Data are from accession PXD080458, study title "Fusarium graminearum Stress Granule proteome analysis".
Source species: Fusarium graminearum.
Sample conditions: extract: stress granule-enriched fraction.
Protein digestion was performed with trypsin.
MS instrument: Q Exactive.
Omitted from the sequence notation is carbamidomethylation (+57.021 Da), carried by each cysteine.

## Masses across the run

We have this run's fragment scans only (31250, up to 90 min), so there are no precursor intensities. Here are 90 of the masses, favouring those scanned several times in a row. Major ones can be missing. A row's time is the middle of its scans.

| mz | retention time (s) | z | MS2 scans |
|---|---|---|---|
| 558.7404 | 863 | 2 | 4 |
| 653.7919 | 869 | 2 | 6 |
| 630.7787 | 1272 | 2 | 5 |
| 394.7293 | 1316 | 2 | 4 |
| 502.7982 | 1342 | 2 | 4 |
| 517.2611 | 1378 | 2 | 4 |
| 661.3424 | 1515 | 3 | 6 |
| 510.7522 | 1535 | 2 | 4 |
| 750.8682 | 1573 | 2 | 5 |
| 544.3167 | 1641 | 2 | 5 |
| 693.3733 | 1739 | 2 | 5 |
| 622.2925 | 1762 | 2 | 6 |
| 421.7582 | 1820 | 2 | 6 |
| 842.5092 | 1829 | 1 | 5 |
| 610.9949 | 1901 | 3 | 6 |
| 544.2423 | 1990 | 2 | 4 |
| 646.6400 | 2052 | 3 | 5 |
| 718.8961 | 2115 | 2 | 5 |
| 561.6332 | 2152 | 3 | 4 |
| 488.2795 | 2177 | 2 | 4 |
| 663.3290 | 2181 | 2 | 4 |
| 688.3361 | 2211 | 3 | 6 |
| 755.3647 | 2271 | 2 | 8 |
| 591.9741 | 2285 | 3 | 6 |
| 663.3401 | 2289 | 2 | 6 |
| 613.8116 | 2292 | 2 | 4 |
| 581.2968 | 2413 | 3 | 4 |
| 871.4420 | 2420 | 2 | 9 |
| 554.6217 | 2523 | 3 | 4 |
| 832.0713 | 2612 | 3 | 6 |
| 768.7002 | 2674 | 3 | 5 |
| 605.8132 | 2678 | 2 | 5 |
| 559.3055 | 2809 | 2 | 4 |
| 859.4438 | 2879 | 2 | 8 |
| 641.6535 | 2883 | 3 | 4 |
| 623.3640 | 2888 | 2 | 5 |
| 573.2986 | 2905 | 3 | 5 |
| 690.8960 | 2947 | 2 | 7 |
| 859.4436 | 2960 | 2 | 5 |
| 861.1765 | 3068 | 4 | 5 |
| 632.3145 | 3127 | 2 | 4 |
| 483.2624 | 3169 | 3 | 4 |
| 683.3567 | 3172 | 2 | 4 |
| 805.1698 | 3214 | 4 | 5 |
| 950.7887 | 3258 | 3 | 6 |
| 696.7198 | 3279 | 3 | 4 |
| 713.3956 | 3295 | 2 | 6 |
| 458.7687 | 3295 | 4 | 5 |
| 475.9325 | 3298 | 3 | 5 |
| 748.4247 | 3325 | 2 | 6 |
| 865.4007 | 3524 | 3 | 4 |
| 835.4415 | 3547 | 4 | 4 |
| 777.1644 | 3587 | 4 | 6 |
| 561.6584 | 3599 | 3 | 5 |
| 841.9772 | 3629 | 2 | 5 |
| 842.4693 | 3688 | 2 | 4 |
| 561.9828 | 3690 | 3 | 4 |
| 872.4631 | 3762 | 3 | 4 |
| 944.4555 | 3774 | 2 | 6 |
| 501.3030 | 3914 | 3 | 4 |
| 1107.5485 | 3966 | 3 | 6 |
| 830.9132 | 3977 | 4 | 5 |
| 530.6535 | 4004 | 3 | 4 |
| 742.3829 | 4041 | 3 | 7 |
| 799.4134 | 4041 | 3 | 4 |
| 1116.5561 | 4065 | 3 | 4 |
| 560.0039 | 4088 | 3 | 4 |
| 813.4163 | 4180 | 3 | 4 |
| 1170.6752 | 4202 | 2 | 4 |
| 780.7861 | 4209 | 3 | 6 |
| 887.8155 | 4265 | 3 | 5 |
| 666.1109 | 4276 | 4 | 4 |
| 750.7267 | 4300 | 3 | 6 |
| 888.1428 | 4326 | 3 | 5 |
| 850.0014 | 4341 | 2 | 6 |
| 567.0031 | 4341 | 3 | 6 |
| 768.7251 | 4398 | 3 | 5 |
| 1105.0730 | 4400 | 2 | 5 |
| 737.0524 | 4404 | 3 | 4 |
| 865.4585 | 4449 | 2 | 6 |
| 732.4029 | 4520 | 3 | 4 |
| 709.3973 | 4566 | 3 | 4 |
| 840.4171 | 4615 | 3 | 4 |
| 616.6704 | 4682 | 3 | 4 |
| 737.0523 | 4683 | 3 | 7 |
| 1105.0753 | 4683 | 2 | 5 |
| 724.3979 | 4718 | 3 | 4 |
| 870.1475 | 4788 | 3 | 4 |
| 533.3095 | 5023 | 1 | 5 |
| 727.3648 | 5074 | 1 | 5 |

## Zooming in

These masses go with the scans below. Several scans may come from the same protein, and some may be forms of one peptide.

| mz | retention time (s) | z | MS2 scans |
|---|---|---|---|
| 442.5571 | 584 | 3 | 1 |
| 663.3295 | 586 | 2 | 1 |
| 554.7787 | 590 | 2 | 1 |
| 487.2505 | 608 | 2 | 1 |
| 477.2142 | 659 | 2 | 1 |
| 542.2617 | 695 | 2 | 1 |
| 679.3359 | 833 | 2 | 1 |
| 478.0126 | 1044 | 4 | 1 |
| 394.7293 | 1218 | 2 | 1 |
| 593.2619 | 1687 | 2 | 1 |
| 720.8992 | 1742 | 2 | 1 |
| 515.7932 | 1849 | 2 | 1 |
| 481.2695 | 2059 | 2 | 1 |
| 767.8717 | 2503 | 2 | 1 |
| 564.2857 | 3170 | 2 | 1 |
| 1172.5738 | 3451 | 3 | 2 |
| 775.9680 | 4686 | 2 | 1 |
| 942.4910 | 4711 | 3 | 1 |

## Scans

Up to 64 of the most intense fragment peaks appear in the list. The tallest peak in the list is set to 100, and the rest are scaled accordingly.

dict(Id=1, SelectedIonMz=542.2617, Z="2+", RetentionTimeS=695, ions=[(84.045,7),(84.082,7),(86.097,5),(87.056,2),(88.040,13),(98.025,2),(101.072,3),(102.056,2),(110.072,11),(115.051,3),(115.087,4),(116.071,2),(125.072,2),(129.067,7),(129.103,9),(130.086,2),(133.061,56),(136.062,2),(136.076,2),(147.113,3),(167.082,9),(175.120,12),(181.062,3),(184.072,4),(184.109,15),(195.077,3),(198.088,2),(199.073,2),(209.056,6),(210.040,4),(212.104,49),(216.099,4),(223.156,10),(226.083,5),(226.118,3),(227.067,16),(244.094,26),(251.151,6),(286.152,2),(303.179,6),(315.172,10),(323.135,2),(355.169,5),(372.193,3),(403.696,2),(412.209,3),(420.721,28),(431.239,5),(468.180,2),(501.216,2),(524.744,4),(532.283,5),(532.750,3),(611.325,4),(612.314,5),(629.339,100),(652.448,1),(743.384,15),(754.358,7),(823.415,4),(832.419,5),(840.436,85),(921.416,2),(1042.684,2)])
Best candidate: DQPNPTQQR (almost certain)
Peak labels: {"y1": 175.120, "y2": 303.179, "y3": 431.239, "y4": 532.283, "y5": 629.339, "y5 2+": 315.172, "y6": 743.384, "y6 2+": 372.193, "y7": 840.436, "y7 2+": 420.721, "b2": 244.094, "y2-NH3": 286.152, "y5-H2O": 611.325, "y5-NH3": 612.314, "y7-NH3": 823.415, "y7-NH3 2+": 412.209, "b2-H2O": 226.083, "b2-NH3": 227.067, "b3-H2O": 323.135, "a1": 88.040, "a2": 216.099, "internal PN-CO": 184.109, "internal PN": 212.104, "internal QP": 226.118, "immonium Q-NH3": 84.045, "immonium N": 87.056, "immonium Q": 101.072}

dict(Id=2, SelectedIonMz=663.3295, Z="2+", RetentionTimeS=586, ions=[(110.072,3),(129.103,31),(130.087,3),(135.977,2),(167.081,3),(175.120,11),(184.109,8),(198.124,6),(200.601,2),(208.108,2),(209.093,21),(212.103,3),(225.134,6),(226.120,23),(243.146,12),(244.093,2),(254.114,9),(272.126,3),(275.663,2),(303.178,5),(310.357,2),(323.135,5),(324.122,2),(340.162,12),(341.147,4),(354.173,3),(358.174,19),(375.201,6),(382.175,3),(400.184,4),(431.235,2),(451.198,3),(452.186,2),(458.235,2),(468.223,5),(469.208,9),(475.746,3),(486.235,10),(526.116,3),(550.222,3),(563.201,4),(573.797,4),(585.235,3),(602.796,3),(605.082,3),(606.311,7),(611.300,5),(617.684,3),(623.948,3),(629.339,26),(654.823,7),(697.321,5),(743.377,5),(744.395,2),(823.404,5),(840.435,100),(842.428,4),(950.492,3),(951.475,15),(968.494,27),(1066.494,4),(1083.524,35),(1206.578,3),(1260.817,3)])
Against scan 1, the neutral mass is about 242.14 Da heavier. Recurring here: scan 1's y1, y2, y3, y5, y6 and y7. Moved by the same mass: scan 1's b2 to 486.235 (b4 here).
Best candidate: NKDQPNPTQQR (almost certain)
Peak labels: {"y1": 175.120, "y2": 303.178, "y3": 431.235, "y5": 629.339, "y6": 743.377, "y7": 840.435, "y8": 968.494, "y9": 1083.524, "y10 2+": 606.311, "b2": 243.146, "b3": 358.174, "b4": 486.235, "b6": 697.321, "y7-NH3": 823.404, "y8-H2O": 950.492, "y8-NH3": 951.475, "y8-H2O 2+": 475.746, "y9-NH3": 1066.494, "b2-H2O": 225.134, "b2-NH3": 226.120, "b3-H2O": 340.162, "b3-NH3": 341.147, "b4-H2O": 468.223, "b4-NH3": 469.208, "a4": 458.235, "p-NH3 2+": 654.823, "internal PN-CO": 184.109, "internal PN": 212.103, "internal DQ": 244.093}

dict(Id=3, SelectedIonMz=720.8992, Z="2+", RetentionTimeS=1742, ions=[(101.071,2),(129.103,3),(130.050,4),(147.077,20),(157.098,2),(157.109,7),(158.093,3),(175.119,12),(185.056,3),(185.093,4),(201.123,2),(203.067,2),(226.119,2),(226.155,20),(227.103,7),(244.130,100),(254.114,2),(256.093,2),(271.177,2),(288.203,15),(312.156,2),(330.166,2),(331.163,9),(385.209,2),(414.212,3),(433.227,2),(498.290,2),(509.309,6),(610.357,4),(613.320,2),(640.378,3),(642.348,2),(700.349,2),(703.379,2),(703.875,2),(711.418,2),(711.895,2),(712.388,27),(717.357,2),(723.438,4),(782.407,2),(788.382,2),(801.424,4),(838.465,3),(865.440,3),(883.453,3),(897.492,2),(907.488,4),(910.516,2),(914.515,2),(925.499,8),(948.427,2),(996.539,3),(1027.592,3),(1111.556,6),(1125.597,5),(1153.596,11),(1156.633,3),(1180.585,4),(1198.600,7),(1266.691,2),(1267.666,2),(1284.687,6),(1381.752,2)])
Best candidate: RQELIAQANEIR (almost certain)
Peak labels: {"y1": 175.119, "y2": 288.203, "y7": 801.424, "y8": 914.515, "y9": 1027.592, "y10": 1156.633, "y11": 1284.687, "b3": 414.212, "b5": 640.378, "b6": 711.418, "b8": 910.516, "b10": 1153.596, "b11": 1266.691, "y1-H2O": 157.109, "y1-NH3": 158.093, "y2-NH3": 271.177, "y8-NH3": 897.492, "y11-NH3": 1267.666, "a10": 1125.597, "p-H2O 2+": 711.895, "p-NH3 2+": 712.388, "immonium Q": 101.071}
Probably mixed in: DSAPKPSVTIDSPQ (2+, m/z 721.36): y1 147.077, b2 203.067, y2 244.130, y3 331.163, b8 782.407, b9 883.453, b10 996.539, b12 1198.600

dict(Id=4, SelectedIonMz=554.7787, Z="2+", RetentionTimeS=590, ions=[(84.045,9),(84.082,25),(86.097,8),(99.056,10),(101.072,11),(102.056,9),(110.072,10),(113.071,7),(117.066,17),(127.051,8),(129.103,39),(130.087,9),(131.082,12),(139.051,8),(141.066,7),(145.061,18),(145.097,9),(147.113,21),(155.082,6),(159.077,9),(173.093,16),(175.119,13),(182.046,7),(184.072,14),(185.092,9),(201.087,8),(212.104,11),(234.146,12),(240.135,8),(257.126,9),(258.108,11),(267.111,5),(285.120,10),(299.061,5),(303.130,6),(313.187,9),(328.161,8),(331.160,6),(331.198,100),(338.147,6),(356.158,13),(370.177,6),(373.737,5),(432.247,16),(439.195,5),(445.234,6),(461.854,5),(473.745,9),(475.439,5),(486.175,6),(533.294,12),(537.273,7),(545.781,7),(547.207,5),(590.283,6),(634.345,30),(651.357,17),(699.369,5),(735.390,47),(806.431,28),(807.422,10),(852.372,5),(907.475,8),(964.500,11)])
Best candidate: GSGTATTTTPSK (almost certain)
Peak labels: {"y1": 147.113, "y2": 234.146, "y3": 331.198, "y4": 432.247, "y5": 533.294, "y6": 634.345, "y7": 735.390, "y8": 806.431, "y9": 907.475, "y10": 964.500, "b2": 145.061, "b4": 303.130, "y1-H2O": 129.103, "y1-NH3": 130.087, "y3-H2O": 313.187, "y9-H2O 2+": 445.234, "y10-H2O 2+": 473.745, "b2-H2O": 127.051, "b3-H2O": 184.072, "b4-H2O": 285.120, "b5-H2O": 356.158, "a2": 117.066, "internal GT-CO": 131.082, "internal GT-H2O": 141.066, "internal TA-CO": 145.097, "internal TA-H2O": 155.082, "internal GT": 159.077, "internal TA": 173.093, "internal PS": 185.092, "internal GTAT": 331.160, "immonium K-NH3": 84.082}

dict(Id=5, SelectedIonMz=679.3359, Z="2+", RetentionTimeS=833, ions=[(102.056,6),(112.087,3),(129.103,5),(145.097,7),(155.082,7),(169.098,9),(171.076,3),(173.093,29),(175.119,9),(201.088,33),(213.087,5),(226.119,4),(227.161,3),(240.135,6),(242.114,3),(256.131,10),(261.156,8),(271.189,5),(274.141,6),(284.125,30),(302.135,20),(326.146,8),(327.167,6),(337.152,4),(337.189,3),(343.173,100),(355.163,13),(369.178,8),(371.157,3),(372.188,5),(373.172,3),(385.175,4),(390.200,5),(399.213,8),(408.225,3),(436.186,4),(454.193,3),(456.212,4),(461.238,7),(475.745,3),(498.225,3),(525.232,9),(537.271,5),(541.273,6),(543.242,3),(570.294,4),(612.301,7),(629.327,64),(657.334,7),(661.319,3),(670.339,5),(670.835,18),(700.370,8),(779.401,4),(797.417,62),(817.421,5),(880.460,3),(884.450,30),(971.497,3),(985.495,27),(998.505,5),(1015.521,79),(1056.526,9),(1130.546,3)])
Best candidate: AETATSPAPAAENK (almost certain)
Peak labels: {"y2": 261.156, "y3": 390.200, "y4": 461.238, "y6": 629.327, "y7": 700.370, "y8": 797.417, "y8 2+": 399.213, "y9": 884.450, "y10": 985.495, "y11": 1056.526, "b2": 201.088, "b3": 302.135, "b4": 373.172, "y1-H2O": 129.103, "y3-H2O": 372.188, "y6-NH3": 612.301, "y8-H2O": 779.401, "y12-H2O 2+": 570.294, "b3-H2O": 284.125, "b4-H2O": 355.163, "b5-H2O": 456.212, "b6-H2O": 543.242, "a2": 173.093, "a3": 274.141, "internal PA": 169.098, "internal APA": 240.135, "internal SPA": 256.131, "internal PAPA": 337.189, "internal PAAE": 369.178, "internal PAPAA": 408.225, "internal PAPAAE": 537.271, "immonium E": 102.056}

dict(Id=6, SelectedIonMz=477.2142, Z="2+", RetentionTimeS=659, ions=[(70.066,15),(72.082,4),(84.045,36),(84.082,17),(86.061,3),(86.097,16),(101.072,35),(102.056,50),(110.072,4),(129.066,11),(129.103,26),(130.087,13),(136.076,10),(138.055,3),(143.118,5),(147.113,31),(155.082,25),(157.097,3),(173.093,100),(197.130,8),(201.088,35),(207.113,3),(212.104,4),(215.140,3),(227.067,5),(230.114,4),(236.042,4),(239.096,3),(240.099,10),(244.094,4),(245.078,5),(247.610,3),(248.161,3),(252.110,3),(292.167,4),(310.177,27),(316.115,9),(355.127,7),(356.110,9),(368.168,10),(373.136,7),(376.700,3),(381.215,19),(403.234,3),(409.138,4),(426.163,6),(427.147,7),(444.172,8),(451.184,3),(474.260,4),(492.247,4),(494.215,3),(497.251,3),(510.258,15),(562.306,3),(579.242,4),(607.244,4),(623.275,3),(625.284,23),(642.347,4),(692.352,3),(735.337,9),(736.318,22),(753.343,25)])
Best candidate: AEQDEAYK (almost certain)
Peak labels: {"y1": 147.113, "y2": 310.177, "y3": 381.215, "y4": 510.258, "y5": 625.284, "y6": 753.343, "b2": 201.088, "b4": 444.172, "y1-H2O": 129.103, "y1-NH3": 130.087, "y2-H2O": 292.167, "y4-H2O": 492.247, "y6-H2O": 735.337, "y6-NH3": 736.318, "y6-H2O 2+": 368.168, "b4-H2O": 426.163, "b4-NH3": 427.147, "a2": 173.093, "internal DE-H2O": 227.067, "internal QD": 244.094, "internal DE": 245.078, "internal DEA": 316.115, "internal EQD-H2O": 355.127, "internal EQD": 373.136, "immonium E-H2O": 84.045, "immonium K-NH3": 84.082, "immonium Q": 101.072, "immonium E": 102.056, "immonium Y": 136.076}

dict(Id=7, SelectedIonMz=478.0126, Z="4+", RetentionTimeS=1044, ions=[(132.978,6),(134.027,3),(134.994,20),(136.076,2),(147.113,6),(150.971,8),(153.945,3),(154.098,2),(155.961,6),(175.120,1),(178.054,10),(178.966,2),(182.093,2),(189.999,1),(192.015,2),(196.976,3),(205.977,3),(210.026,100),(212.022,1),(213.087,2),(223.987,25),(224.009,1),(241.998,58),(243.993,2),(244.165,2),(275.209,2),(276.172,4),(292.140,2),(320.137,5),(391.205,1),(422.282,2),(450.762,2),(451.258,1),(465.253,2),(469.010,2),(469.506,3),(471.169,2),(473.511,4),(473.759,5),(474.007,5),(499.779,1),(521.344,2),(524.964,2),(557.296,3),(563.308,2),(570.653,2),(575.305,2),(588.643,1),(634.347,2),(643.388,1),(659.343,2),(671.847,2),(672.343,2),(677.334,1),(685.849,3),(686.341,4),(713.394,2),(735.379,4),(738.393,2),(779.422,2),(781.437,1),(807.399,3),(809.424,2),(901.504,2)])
Best candidate: QAHVRPTKPDEEVFKK (almost certain)
Peak labels: {"y1": 147.113, "y2": 275.209, "y3": 422.282, "y4": 521.344, "y6": 779.422, "y11 2+": 659.343, "y13 3+": 524.964, "y14 3+": 570.653, "b2-H2O": 182.093, "b3-NH3": 320.137, "b5-NH3": 575.305, "b8-NH3": 901.504, "b8-H2O 2+": 450.762, "b8-NH3 2+": 451.258, "b9-NH3 2+": 499.779, "b10-NH3 2+": 557.296, "b12-H2O 2+": 685.849, "b12-NH3 2+": 686.341, "b13-H2O 2+": 735.379, "p-H2O 4+": 473.511, "p-NH3 4+": 473.759, "p-NH3 4+ isotope": 474.007}

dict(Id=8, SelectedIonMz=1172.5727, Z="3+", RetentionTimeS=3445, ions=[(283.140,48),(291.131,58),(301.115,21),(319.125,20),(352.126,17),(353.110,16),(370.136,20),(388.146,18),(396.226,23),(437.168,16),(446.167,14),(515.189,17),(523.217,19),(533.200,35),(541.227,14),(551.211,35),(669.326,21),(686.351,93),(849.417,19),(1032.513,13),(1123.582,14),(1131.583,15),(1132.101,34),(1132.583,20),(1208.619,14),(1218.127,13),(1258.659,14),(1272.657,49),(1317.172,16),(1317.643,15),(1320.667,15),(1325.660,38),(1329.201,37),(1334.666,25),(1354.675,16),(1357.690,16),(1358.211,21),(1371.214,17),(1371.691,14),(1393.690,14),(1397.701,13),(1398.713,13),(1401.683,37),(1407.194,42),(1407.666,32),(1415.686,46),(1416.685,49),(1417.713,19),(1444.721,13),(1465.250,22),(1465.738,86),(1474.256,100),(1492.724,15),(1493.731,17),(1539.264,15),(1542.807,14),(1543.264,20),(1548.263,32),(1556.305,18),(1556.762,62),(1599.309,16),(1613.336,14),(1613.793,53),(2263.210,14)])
Best candidate: unassigned

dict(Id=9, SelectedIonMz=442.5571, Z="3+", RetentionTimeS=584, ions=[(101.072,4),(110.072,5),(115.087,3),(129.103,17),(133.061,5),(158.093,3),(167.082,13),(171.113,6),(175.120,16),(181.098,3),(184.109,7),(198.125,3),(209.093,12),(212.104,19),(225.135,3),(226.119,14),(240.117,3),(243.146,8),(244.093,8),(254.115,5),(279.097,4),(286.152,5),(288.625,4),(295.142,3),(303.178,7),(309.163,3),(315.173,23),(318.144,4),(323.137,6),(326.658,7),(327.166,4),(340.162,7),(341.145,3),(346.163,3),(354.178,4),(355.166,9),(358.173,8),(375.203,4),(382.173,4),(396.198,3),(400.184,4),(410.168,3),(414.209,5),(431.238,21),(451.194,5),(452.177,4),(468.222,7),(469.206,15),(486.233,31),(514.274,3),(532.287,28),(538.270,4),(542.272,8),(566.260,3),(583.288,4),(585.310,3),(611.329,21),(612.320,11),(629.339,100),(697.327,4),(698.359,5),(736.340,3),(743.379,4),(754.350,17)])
Same neutral mass as scan 2, in a different charge state and at about the same time. Recurring here: that scan's b3, b4, b6, y1, y2, y3, y5 and y6.
Best candidate: NKDQPNPTQQR (almost certain)
Peak labels: {"y1": 175.120, "y2": 303.178, "y3": 431.238, "y4": 532.287, "y5": 629.339, "y5 2+": 315.173, "y6": 743.379, "b2": 243.146, "b3": 358.173, "b4": 486.233, "b5": 583.288, "b6": 697.327, "y1-NH3": 158.093, "y2-NH3": 286.152, "y3-NH3": 414.209, "y4-H2O": 514.274, "y5-H2O": 611.329, "b2-H2O": 225.135, "b2-NH3": 226.119, "b3-H2O": 340.162, "b3-NH3": 341.145, "b4-H2O": 468.222, "b4-NH3": 469.206, "b5-NH3": 566.260, "internal PN-CO": 184.109, "internal PN": 212.104, "internal DQ": 244.093, "internal PTQ": 327.166, "immonium Q": 101.072}

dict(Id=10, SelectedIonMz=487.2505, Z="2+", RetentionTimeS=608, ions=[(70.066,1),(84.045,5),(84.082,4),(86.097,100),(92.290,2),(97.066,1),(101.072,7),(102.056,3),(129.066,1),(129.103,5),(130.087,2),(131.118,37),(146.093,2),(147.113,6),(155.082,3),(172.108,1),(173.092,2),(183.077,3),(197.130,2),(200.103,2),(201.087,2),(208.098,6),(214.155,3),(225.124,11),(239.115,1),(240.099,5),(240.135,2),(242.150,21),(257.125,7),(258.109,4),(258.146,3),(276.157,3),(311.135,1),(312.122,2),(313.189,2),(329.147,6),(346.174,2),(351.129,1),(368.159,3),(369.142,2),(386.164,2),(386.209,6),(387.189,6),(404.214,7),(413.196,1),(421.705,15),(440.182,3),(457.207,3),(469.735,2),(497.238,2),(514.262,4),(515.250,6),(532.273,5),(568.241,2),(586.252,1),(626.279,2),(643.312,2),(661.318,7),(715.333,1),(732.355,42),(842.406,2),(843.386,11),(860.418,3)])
Best candidate: LQAEQQEK (almost certain)
Peak labels: {"y1": 147.113, "y2": 276.157, "y3": 404.214, "y4": 532.273, "y5": 661.318, "y6": 732.355, "y7": 860.418, "b2": 242.150, "b3": 313.189, "y1-H2O": 129.103, "y1-NH3": 130.087, "y2-H2O": 258.146, "y3-H2O": 386.209, "y3-NH3": 387.189, "y4-H2O": 514.262, "y4-NH3": 515.250, "y5-H2O": 643.312, "y6-NH3": 715.333, "y7-H2O": 842.406, "y7-NH3": 843.386, "y7-H2O 2+": 421.705, "b2-NH3": 225.124, "a2": 214.155, "internal QA-CO": 172.108, "internal AE-CO": 173.092, "internal AE-H2O": 183.077, "internal QA": 200.103, "internal AE": 201.087, "internal EQ-H2O": 240.099, "internal QQ": 257.125, "internal EQ": 258.109, "internal QAE-H2O": 311.135, "internal QAE": 329.147, "internal QAEQ": 457.207, "immonium E-H2O": 84.045, "immonium K-NH3": 84.082, "immonium L/I": 86.097, "immonium Q": 101.072, "immonium E": 102.056}

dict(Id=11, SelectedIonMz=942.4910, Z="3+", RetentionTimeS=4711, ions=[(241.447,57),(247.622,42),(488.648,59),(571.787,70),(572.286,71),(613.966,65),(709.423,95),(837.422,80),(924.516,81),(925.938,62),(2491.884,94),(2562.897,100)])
Best candidate: TGAGQQMNVLAAVSSLLMENTPPPVTAK (about even)
Peak labels: {"y7": 709.423, "y9": 924.516}

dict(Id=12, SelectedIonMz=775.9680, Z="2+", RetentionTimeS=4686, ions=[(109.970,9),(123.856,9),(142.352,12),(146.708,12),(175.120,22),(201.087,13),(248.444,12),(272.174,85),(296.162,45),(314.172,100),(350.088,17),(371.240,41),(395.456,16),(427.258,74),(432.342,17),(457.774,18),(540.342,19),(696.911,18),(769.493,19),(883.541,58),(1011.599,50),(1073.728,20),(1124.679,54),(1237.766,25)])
Best candidate: (ac)-ASILLQNATLLVPR (almost certain)
Peak labels: {"y1": 175.120, "y2": 272.174, "y3": 371.240, "y7": 769.493, "y8": 883.541, "y9": 1011.599, "y10": 1124.679, "y11": 1237.766, "b2": 201.087, "b3": 314.172, "b4": 427.258, "b5": 540.342, "b3-H2O": 296.162}

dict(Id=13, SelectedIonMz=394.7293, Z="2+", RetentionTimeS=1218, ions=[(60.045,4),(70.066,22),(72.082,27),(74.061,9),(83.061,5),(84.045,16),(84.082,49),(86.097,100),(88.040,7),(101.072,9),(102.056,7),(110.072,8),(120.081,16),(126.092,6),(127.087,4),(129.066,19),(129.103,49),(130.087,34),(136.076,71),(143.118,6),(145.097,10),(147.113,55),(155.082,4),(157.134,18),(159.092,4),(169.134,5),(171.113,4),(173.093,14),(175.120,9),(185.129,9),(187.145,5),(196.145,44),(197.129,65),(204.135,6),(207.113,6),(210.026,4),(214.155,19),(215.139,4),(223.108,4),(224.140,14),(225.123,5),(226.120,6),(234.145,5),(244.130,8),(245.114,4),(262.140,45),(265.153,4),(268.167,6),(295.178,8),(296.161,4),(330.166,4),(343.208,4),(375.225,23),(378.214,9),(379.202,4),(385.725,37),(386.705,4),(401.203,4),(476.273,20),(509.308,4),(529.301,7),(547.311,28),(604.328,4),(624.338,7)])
Best candidate: QIATLDK (highly likely)
Peak labels: {"y1": 147.113, "y2": 262.140, "y3": 375.225, "y4": 476.273, "y5": 547.311, "y1-H2O": 129.103, "y1-NH3": 130.087, "y2-H2O": 244.130, "y2-NH3": 245.114, "y5-H2O": 529.301, "y5-H2O 2+": 265.153, "b2-H2O": 224.140, "b2-NH3": 225.123, "b3-H2O": 295.178, "b3-NH3": 296.161, "b5-H2O": 509.308, "b6-H2O": 624.338, "a1": 101.072, "a2": 214.155, "p-H2O 2+": 385.725, "internal AT-CO": 145.097, "internal AT-H2O": 155.082, "internal IA-CO": 157.134, "internal AT": 173.093, "internal IA": 185.129, "internal TL-CO": 187.145, "internal TL-H2O": 197.129, "internal TL": 215.139, "internal TLD": 330.166, "internal ATLD": 401.203, "immonium T": 74.061, "immonium Q-NH3": 84.045, "immonium K-NH3": 84.082, "immonium L/I": 86.097, "immonium D": 88.040}

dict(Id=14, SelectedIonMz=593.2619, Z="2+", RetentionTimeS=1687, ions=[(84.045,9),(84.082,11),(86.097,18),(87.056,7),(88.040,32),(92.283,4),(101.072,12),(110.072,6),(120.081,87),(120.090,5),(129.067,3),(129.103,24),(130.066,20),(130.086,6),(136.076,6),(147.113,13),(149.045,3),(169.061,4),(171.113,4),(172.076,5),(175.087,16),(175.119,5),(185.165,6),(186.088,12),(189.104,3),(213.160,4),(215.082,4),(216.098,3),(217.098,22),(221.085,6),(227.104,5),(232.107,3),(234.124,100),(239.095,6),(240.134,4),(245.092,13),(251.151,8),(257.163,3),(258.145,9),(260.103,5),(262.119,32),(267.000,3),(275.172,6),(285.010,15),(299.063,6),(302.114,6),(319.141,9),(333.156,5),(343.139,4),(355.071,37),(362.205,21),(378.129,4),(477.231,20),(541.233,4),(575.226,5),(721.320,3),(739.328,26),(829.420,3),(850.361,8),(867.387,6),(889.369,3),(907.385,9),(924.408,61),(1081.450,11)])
Best candidate: NFGQFDDSQK (almost certain)
Peak labels: {"y1": 147.113, "y2": 275.172, "y3": 362.205, "y4": 477.231, "y6": 739.328, "y7": 867.387, "y8": 924.408, "b2": 262.119, "b3": 319.141, "y1-H2O": 129.103, "y1-NH3": 130.086, "y2-H2O": 257.163, "y2-NH3": 258.145, "y5-NH3": 575.226, "y6-H2O": 721.320, "y7-NH3": 850.361, "y8-NH3": 907.385, "b2-NH3": 245.092, "b3-NH3": 302.114, "a1": 87.056, "a2": 234.124, "internal GQ": 186.088, "internal SQ": 216.098, "internal FGQ": 333.156, "internal FDD": 378.129, "immonium Q-NH3": 84.045, "immonium K-NH3": 84.082, "immonium D": 88.040, "immonium Q": 101.072, "immonium F": 120.081}

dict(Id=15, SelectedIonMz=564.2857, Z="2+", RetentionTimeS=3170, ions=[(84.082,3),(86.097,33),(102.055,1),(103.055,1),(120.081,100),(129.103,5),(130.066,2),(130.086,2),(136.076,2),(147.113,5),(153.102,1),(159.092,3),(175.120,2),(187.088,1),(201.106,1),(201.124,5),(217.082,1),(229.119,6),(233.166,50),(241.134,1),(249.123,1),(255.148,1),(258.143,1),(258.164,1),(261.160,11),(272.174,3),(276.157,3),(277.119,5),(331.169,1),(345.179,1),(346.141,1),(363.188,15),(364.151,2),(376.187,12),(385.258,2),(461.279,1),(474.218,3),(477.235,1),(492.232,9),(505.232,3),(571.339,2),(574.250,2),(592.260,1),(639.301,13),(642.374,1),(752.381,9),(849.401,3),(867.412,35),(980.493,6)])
Best candidate: FLDLFESEK (almost certain)
Peak labels: {"y1": 147.113, "y2": 276.157, "y3": 363.188, "y4": 492.232, "y5": 639.301, "y6": 752.381, "y7": 867.412, "y8": 980.493, "b2": 261.160, "b3": 376.187, "y1-H2O": 129.103, "y1-NH3": 130.086, "y2-H2O": 258.143, "y3-H2O": 345.179, "y4-H2O": 474.218, "y7-H2O": 849.401, "a2": 233.166, "internal LD-CO": 201.124, "internal ES": 217.082, "internal LD": 229.119, "internal FE-CO": 249.123, "internal FE": 277.119, "internal FES-H2O": 346.141, "internal FES": 364.151, "internal LFES": 477.235, "internal DLFE": 505.232, "immonium K-NH3": 84.082, "immonium L/I": 86.097, "immonium E": 102.055, "immonium F": 120.081}

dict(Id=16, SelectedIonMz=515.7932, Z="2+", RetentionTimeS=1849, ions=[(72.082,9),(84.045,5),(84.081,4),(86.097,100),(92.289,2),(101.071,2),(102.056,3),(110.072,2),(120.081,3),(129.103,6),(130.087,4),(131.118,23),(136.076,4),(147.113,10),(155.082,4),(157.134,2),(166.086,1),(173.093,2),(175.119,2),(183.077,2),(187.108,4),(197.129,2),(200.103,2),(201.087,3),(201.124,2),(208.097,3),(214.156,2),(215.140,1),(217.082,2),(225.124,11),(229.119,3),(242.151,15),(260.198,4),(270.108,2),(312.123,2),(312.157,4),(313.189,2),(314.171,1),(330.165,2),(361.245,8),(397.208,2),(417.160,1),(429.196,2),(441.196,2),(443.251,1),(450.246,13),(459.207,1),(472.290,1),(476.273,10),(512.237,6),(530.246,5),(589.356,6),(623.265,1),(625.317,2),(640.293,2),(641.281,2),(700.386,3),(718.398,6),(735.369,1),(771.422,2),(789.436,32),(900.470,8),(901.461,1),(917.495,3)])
Best candidate: IQAEIDTIK (almost certain)
Peak labels: {"y1": 147.113, "y2": 260.198, "y3": 361.245, "y4": 476.273, "y5": 589.356, "y6": 718.398, "y7": 789.436, "y8": 917.495, "b2": 242.151, "b3": 313.189, "y1-H2O": 129.103, "y1-NH3": 130.087, "y6-H2O": 700.386, "y7-H2O": 771.422, "y8-NH3": 900.470, "y8-H2O 2+": 450.246, "b2-NH3": 225.124, "a2": 214.156, "internal AE-CO": 173.093, "internal AE-H2O": 183.077, "internal TI-H2O": 197.129, "internal QA": 200.103, "internal AE": 201.087, "internal ID-CO": 201.124, "internal TI": 215.140, "internal DT": 217.082, "internal ID": 229.119, "internal IDT-H2O": 312.157, "internal AEI": 314.171, "internal IDT": 330.165, "internal AEID": 429.196, "internal IDTI": 443.251, "internal EIDT": 459.207, "immonium E-H2O": 84.045, "immonium K-NH3": 84.081, "immonium L/I": 86.097, "immonium Q": 101.071, "immonium E": 102.056}

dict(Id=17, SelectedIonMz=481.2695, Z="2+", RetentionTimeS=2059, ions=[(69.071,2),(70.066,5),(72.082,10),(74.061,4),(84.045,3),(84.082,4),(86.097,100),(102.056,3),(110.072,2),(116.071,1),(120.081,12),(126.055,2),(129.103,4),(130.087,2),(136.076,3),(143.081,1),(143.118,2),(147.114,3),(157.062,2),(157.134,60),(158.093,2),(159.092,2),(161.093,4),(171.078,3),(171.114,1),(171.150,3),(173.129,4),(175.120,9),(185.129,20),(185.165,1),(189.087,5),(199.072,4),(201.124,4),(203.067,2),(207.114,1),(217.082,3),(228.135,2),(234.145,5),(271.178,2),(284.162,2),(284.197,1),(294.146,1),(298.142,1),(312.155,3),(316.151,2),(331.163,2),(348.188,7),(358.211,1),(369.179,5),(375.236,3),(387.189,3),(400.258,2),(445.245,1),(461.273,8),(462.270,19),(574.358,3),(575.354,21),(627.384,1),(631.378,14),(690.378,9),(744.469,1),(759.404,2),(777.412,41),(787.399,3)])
Best candidate: ALSDISSLR (almost certain)
Peak labels: {"y1": 175.120, "y3": 375.236, "y4": 462.270, "y5": 575.354, "y6": 690.378, "y7": 777.412, "b2": 185.129, "b4": 387.189, "y1-NH3": 158.093, "y2-NH3": 271.178, "y3-NH3": 358.211, "y4-NH3": 445.245, "y7-H2O": 759.404, "b4-H2O": 369.179, "a2": 157.134, "internal LS-CO": 173.129, "internal LS": 201.124, "internal SD": 203.067, "internal LSD-H2O": 298.142, "internal LSD": 316.151, "immonium L/I": 86.097}

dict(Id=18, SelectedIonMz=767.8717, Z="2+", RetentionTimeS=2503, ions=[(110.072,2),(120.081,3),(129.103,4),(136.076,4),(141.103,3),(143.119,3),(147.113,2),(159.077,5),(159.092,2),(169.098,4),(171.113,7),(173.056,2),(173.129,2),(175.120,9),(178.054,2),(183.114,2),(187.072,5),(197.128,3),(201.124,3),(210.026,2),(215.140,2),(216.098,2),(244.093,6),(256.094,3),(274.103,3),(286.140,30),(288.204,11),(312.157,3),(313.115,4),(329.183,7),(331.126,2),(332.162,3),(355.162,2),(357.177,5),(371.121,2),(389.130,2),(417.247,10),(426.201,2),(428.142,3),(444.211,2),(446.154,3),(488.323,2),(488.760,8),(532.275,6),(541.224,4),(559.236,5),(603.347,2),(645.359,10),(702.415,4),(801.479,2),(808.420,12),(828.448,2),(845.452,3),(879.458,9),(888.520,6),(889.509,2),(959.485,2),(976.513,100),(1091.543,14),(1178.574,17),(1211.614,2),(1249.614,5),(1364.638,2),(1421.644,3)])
Best candidate: LGDASDPAYLDEIR (almost certain)
Peak labels: {"y1": 175.120, "y2": 288.204, "y3": 417.247, "y4": 532.275, "y5": 645.359, "y6": 808.420, "y7": 879.458, "y8": 976.513, "y8 2+": 488.760, "y9": 1091.543, "y10": 1178.574, "y11": 1249.614, "y12": 1364.638, "b2": 171.113, "b3": 286.140, "b4": 357.177, "b5": 444.211, "b6": 559.236, "y8-NH3": 959.485, "b5-H2O": 426.201, "b6-H2O": 541.224, "a2": 143.119, "a4": 329.183, "internal PA-CO": 141.103, "internal AS": 159.077, "internal PA": 169.098, "internal GD": 173.056, "internal DA": 187.072, "internal GDA": 244.093, "internal DAS-H2O": 256.094, "internal DAS": 274.103, "internal GDAS": 331.126, "internal PAY": 332.162, "internal DASD": 389.130, "immonium Y": 136.076}

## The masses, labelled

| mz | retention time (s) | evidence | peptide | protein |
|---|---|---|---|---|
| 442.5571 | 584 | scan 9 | NKDQPNPTQQR | Nuclear segregation protein Bfr1 (A0A2H3FDB3) |
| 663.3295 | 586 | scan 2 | NKDQPNPTQQR | Nuclear segregation protein Bfr1 (A0A2H3FDB3) |
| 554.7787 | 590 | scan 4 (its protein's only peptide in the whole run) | GSGTATTTTPSK | ubiquitinyl hydrolase 1 (A0A4U9ES84) (rests on one peptide) |
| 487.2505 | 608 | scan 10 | LQAEQQEK | Nuclear segregation protein Bfr1 (A0A2H3FDB3) |
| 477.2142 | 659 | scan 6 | AEQDEAYK | Nuclear segregation protein Bfr1 (A0A2H3FDB3) |
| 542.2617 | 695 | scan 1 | DQPNPTQQR | Nuclear segregation protein Bfr1 (A0A2H3FDB3) |
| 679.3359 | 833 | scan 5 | AETATSPAPAAENK | Nuclear segregation protein Bfr1 (A0A2H3FDB3) |
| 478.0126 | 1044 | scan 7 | QAHVRPTKPDEEVFKK | Nuclear segregation protein Bfr1 (A0A2H3FDB3) |
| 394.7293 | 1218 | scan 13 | QIATLDK | Nuclear segregation protein Bfr1 (A0A2H3FDB3) |
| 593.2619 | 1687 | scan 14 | NFGQFDDSQK | Nuclear segregation protein Bfr1 (A0A2H3FDB3) |
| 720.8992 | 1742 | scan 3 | RQELIAQANEIR | Nuclear segregation protein Bfr1 (A0A2H3FDB3) |
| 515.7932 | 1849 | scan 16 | IQAEIDTIK | Nuclear segregation protein Bfr1 (A0A2H3FDB3) |
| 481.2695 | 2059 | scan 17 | ALSDISSLR | Nuclear segregation protein Bfr1 (A0A2H3FDB3) |
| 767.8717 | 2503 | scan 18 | LGDASDPAYLDEIR | Nuclear segregation protein Bfr1 (A0A2H3FDB3) |
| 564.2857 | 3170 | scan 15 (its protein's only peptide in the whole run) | FLDLFESEK | Early meiotic induction protein 1 (A0A2H3HSG7) (rests on one peptide) |
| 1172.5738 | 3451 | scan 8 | no label | - |
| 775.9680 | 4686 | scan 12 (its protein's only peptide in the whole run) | (ac)-ASILLQNATLLVPR | Amidohydrolase-related domain-containing protein (A0A2H3GQ19) (rests on one peptide) |
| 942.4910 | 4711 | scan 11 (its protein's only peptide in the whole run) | TGAGQQMNVLAAVSSLLMENTPPPVTAK (uncertain) | Mannan endo-1,6-alpha-mannosidase (A0A2H3FJ19), if the peptide is right (rests on one peptide) |

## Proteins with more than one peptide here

- Scans 1, 2, 3, 5, 6, 7, 9, 10, 13, 14, 16, 17 and 18: 12 peptides of Nuclear segregation protein Bfr1 (FUG_LOCUS462797, A0A2H3FDB3, Gibberella zeae). These scans cover residues 2-31, 62-84, 133-139, 154-162, 167-176, 207-223, 235-242 and 295-308 of its 472 residues.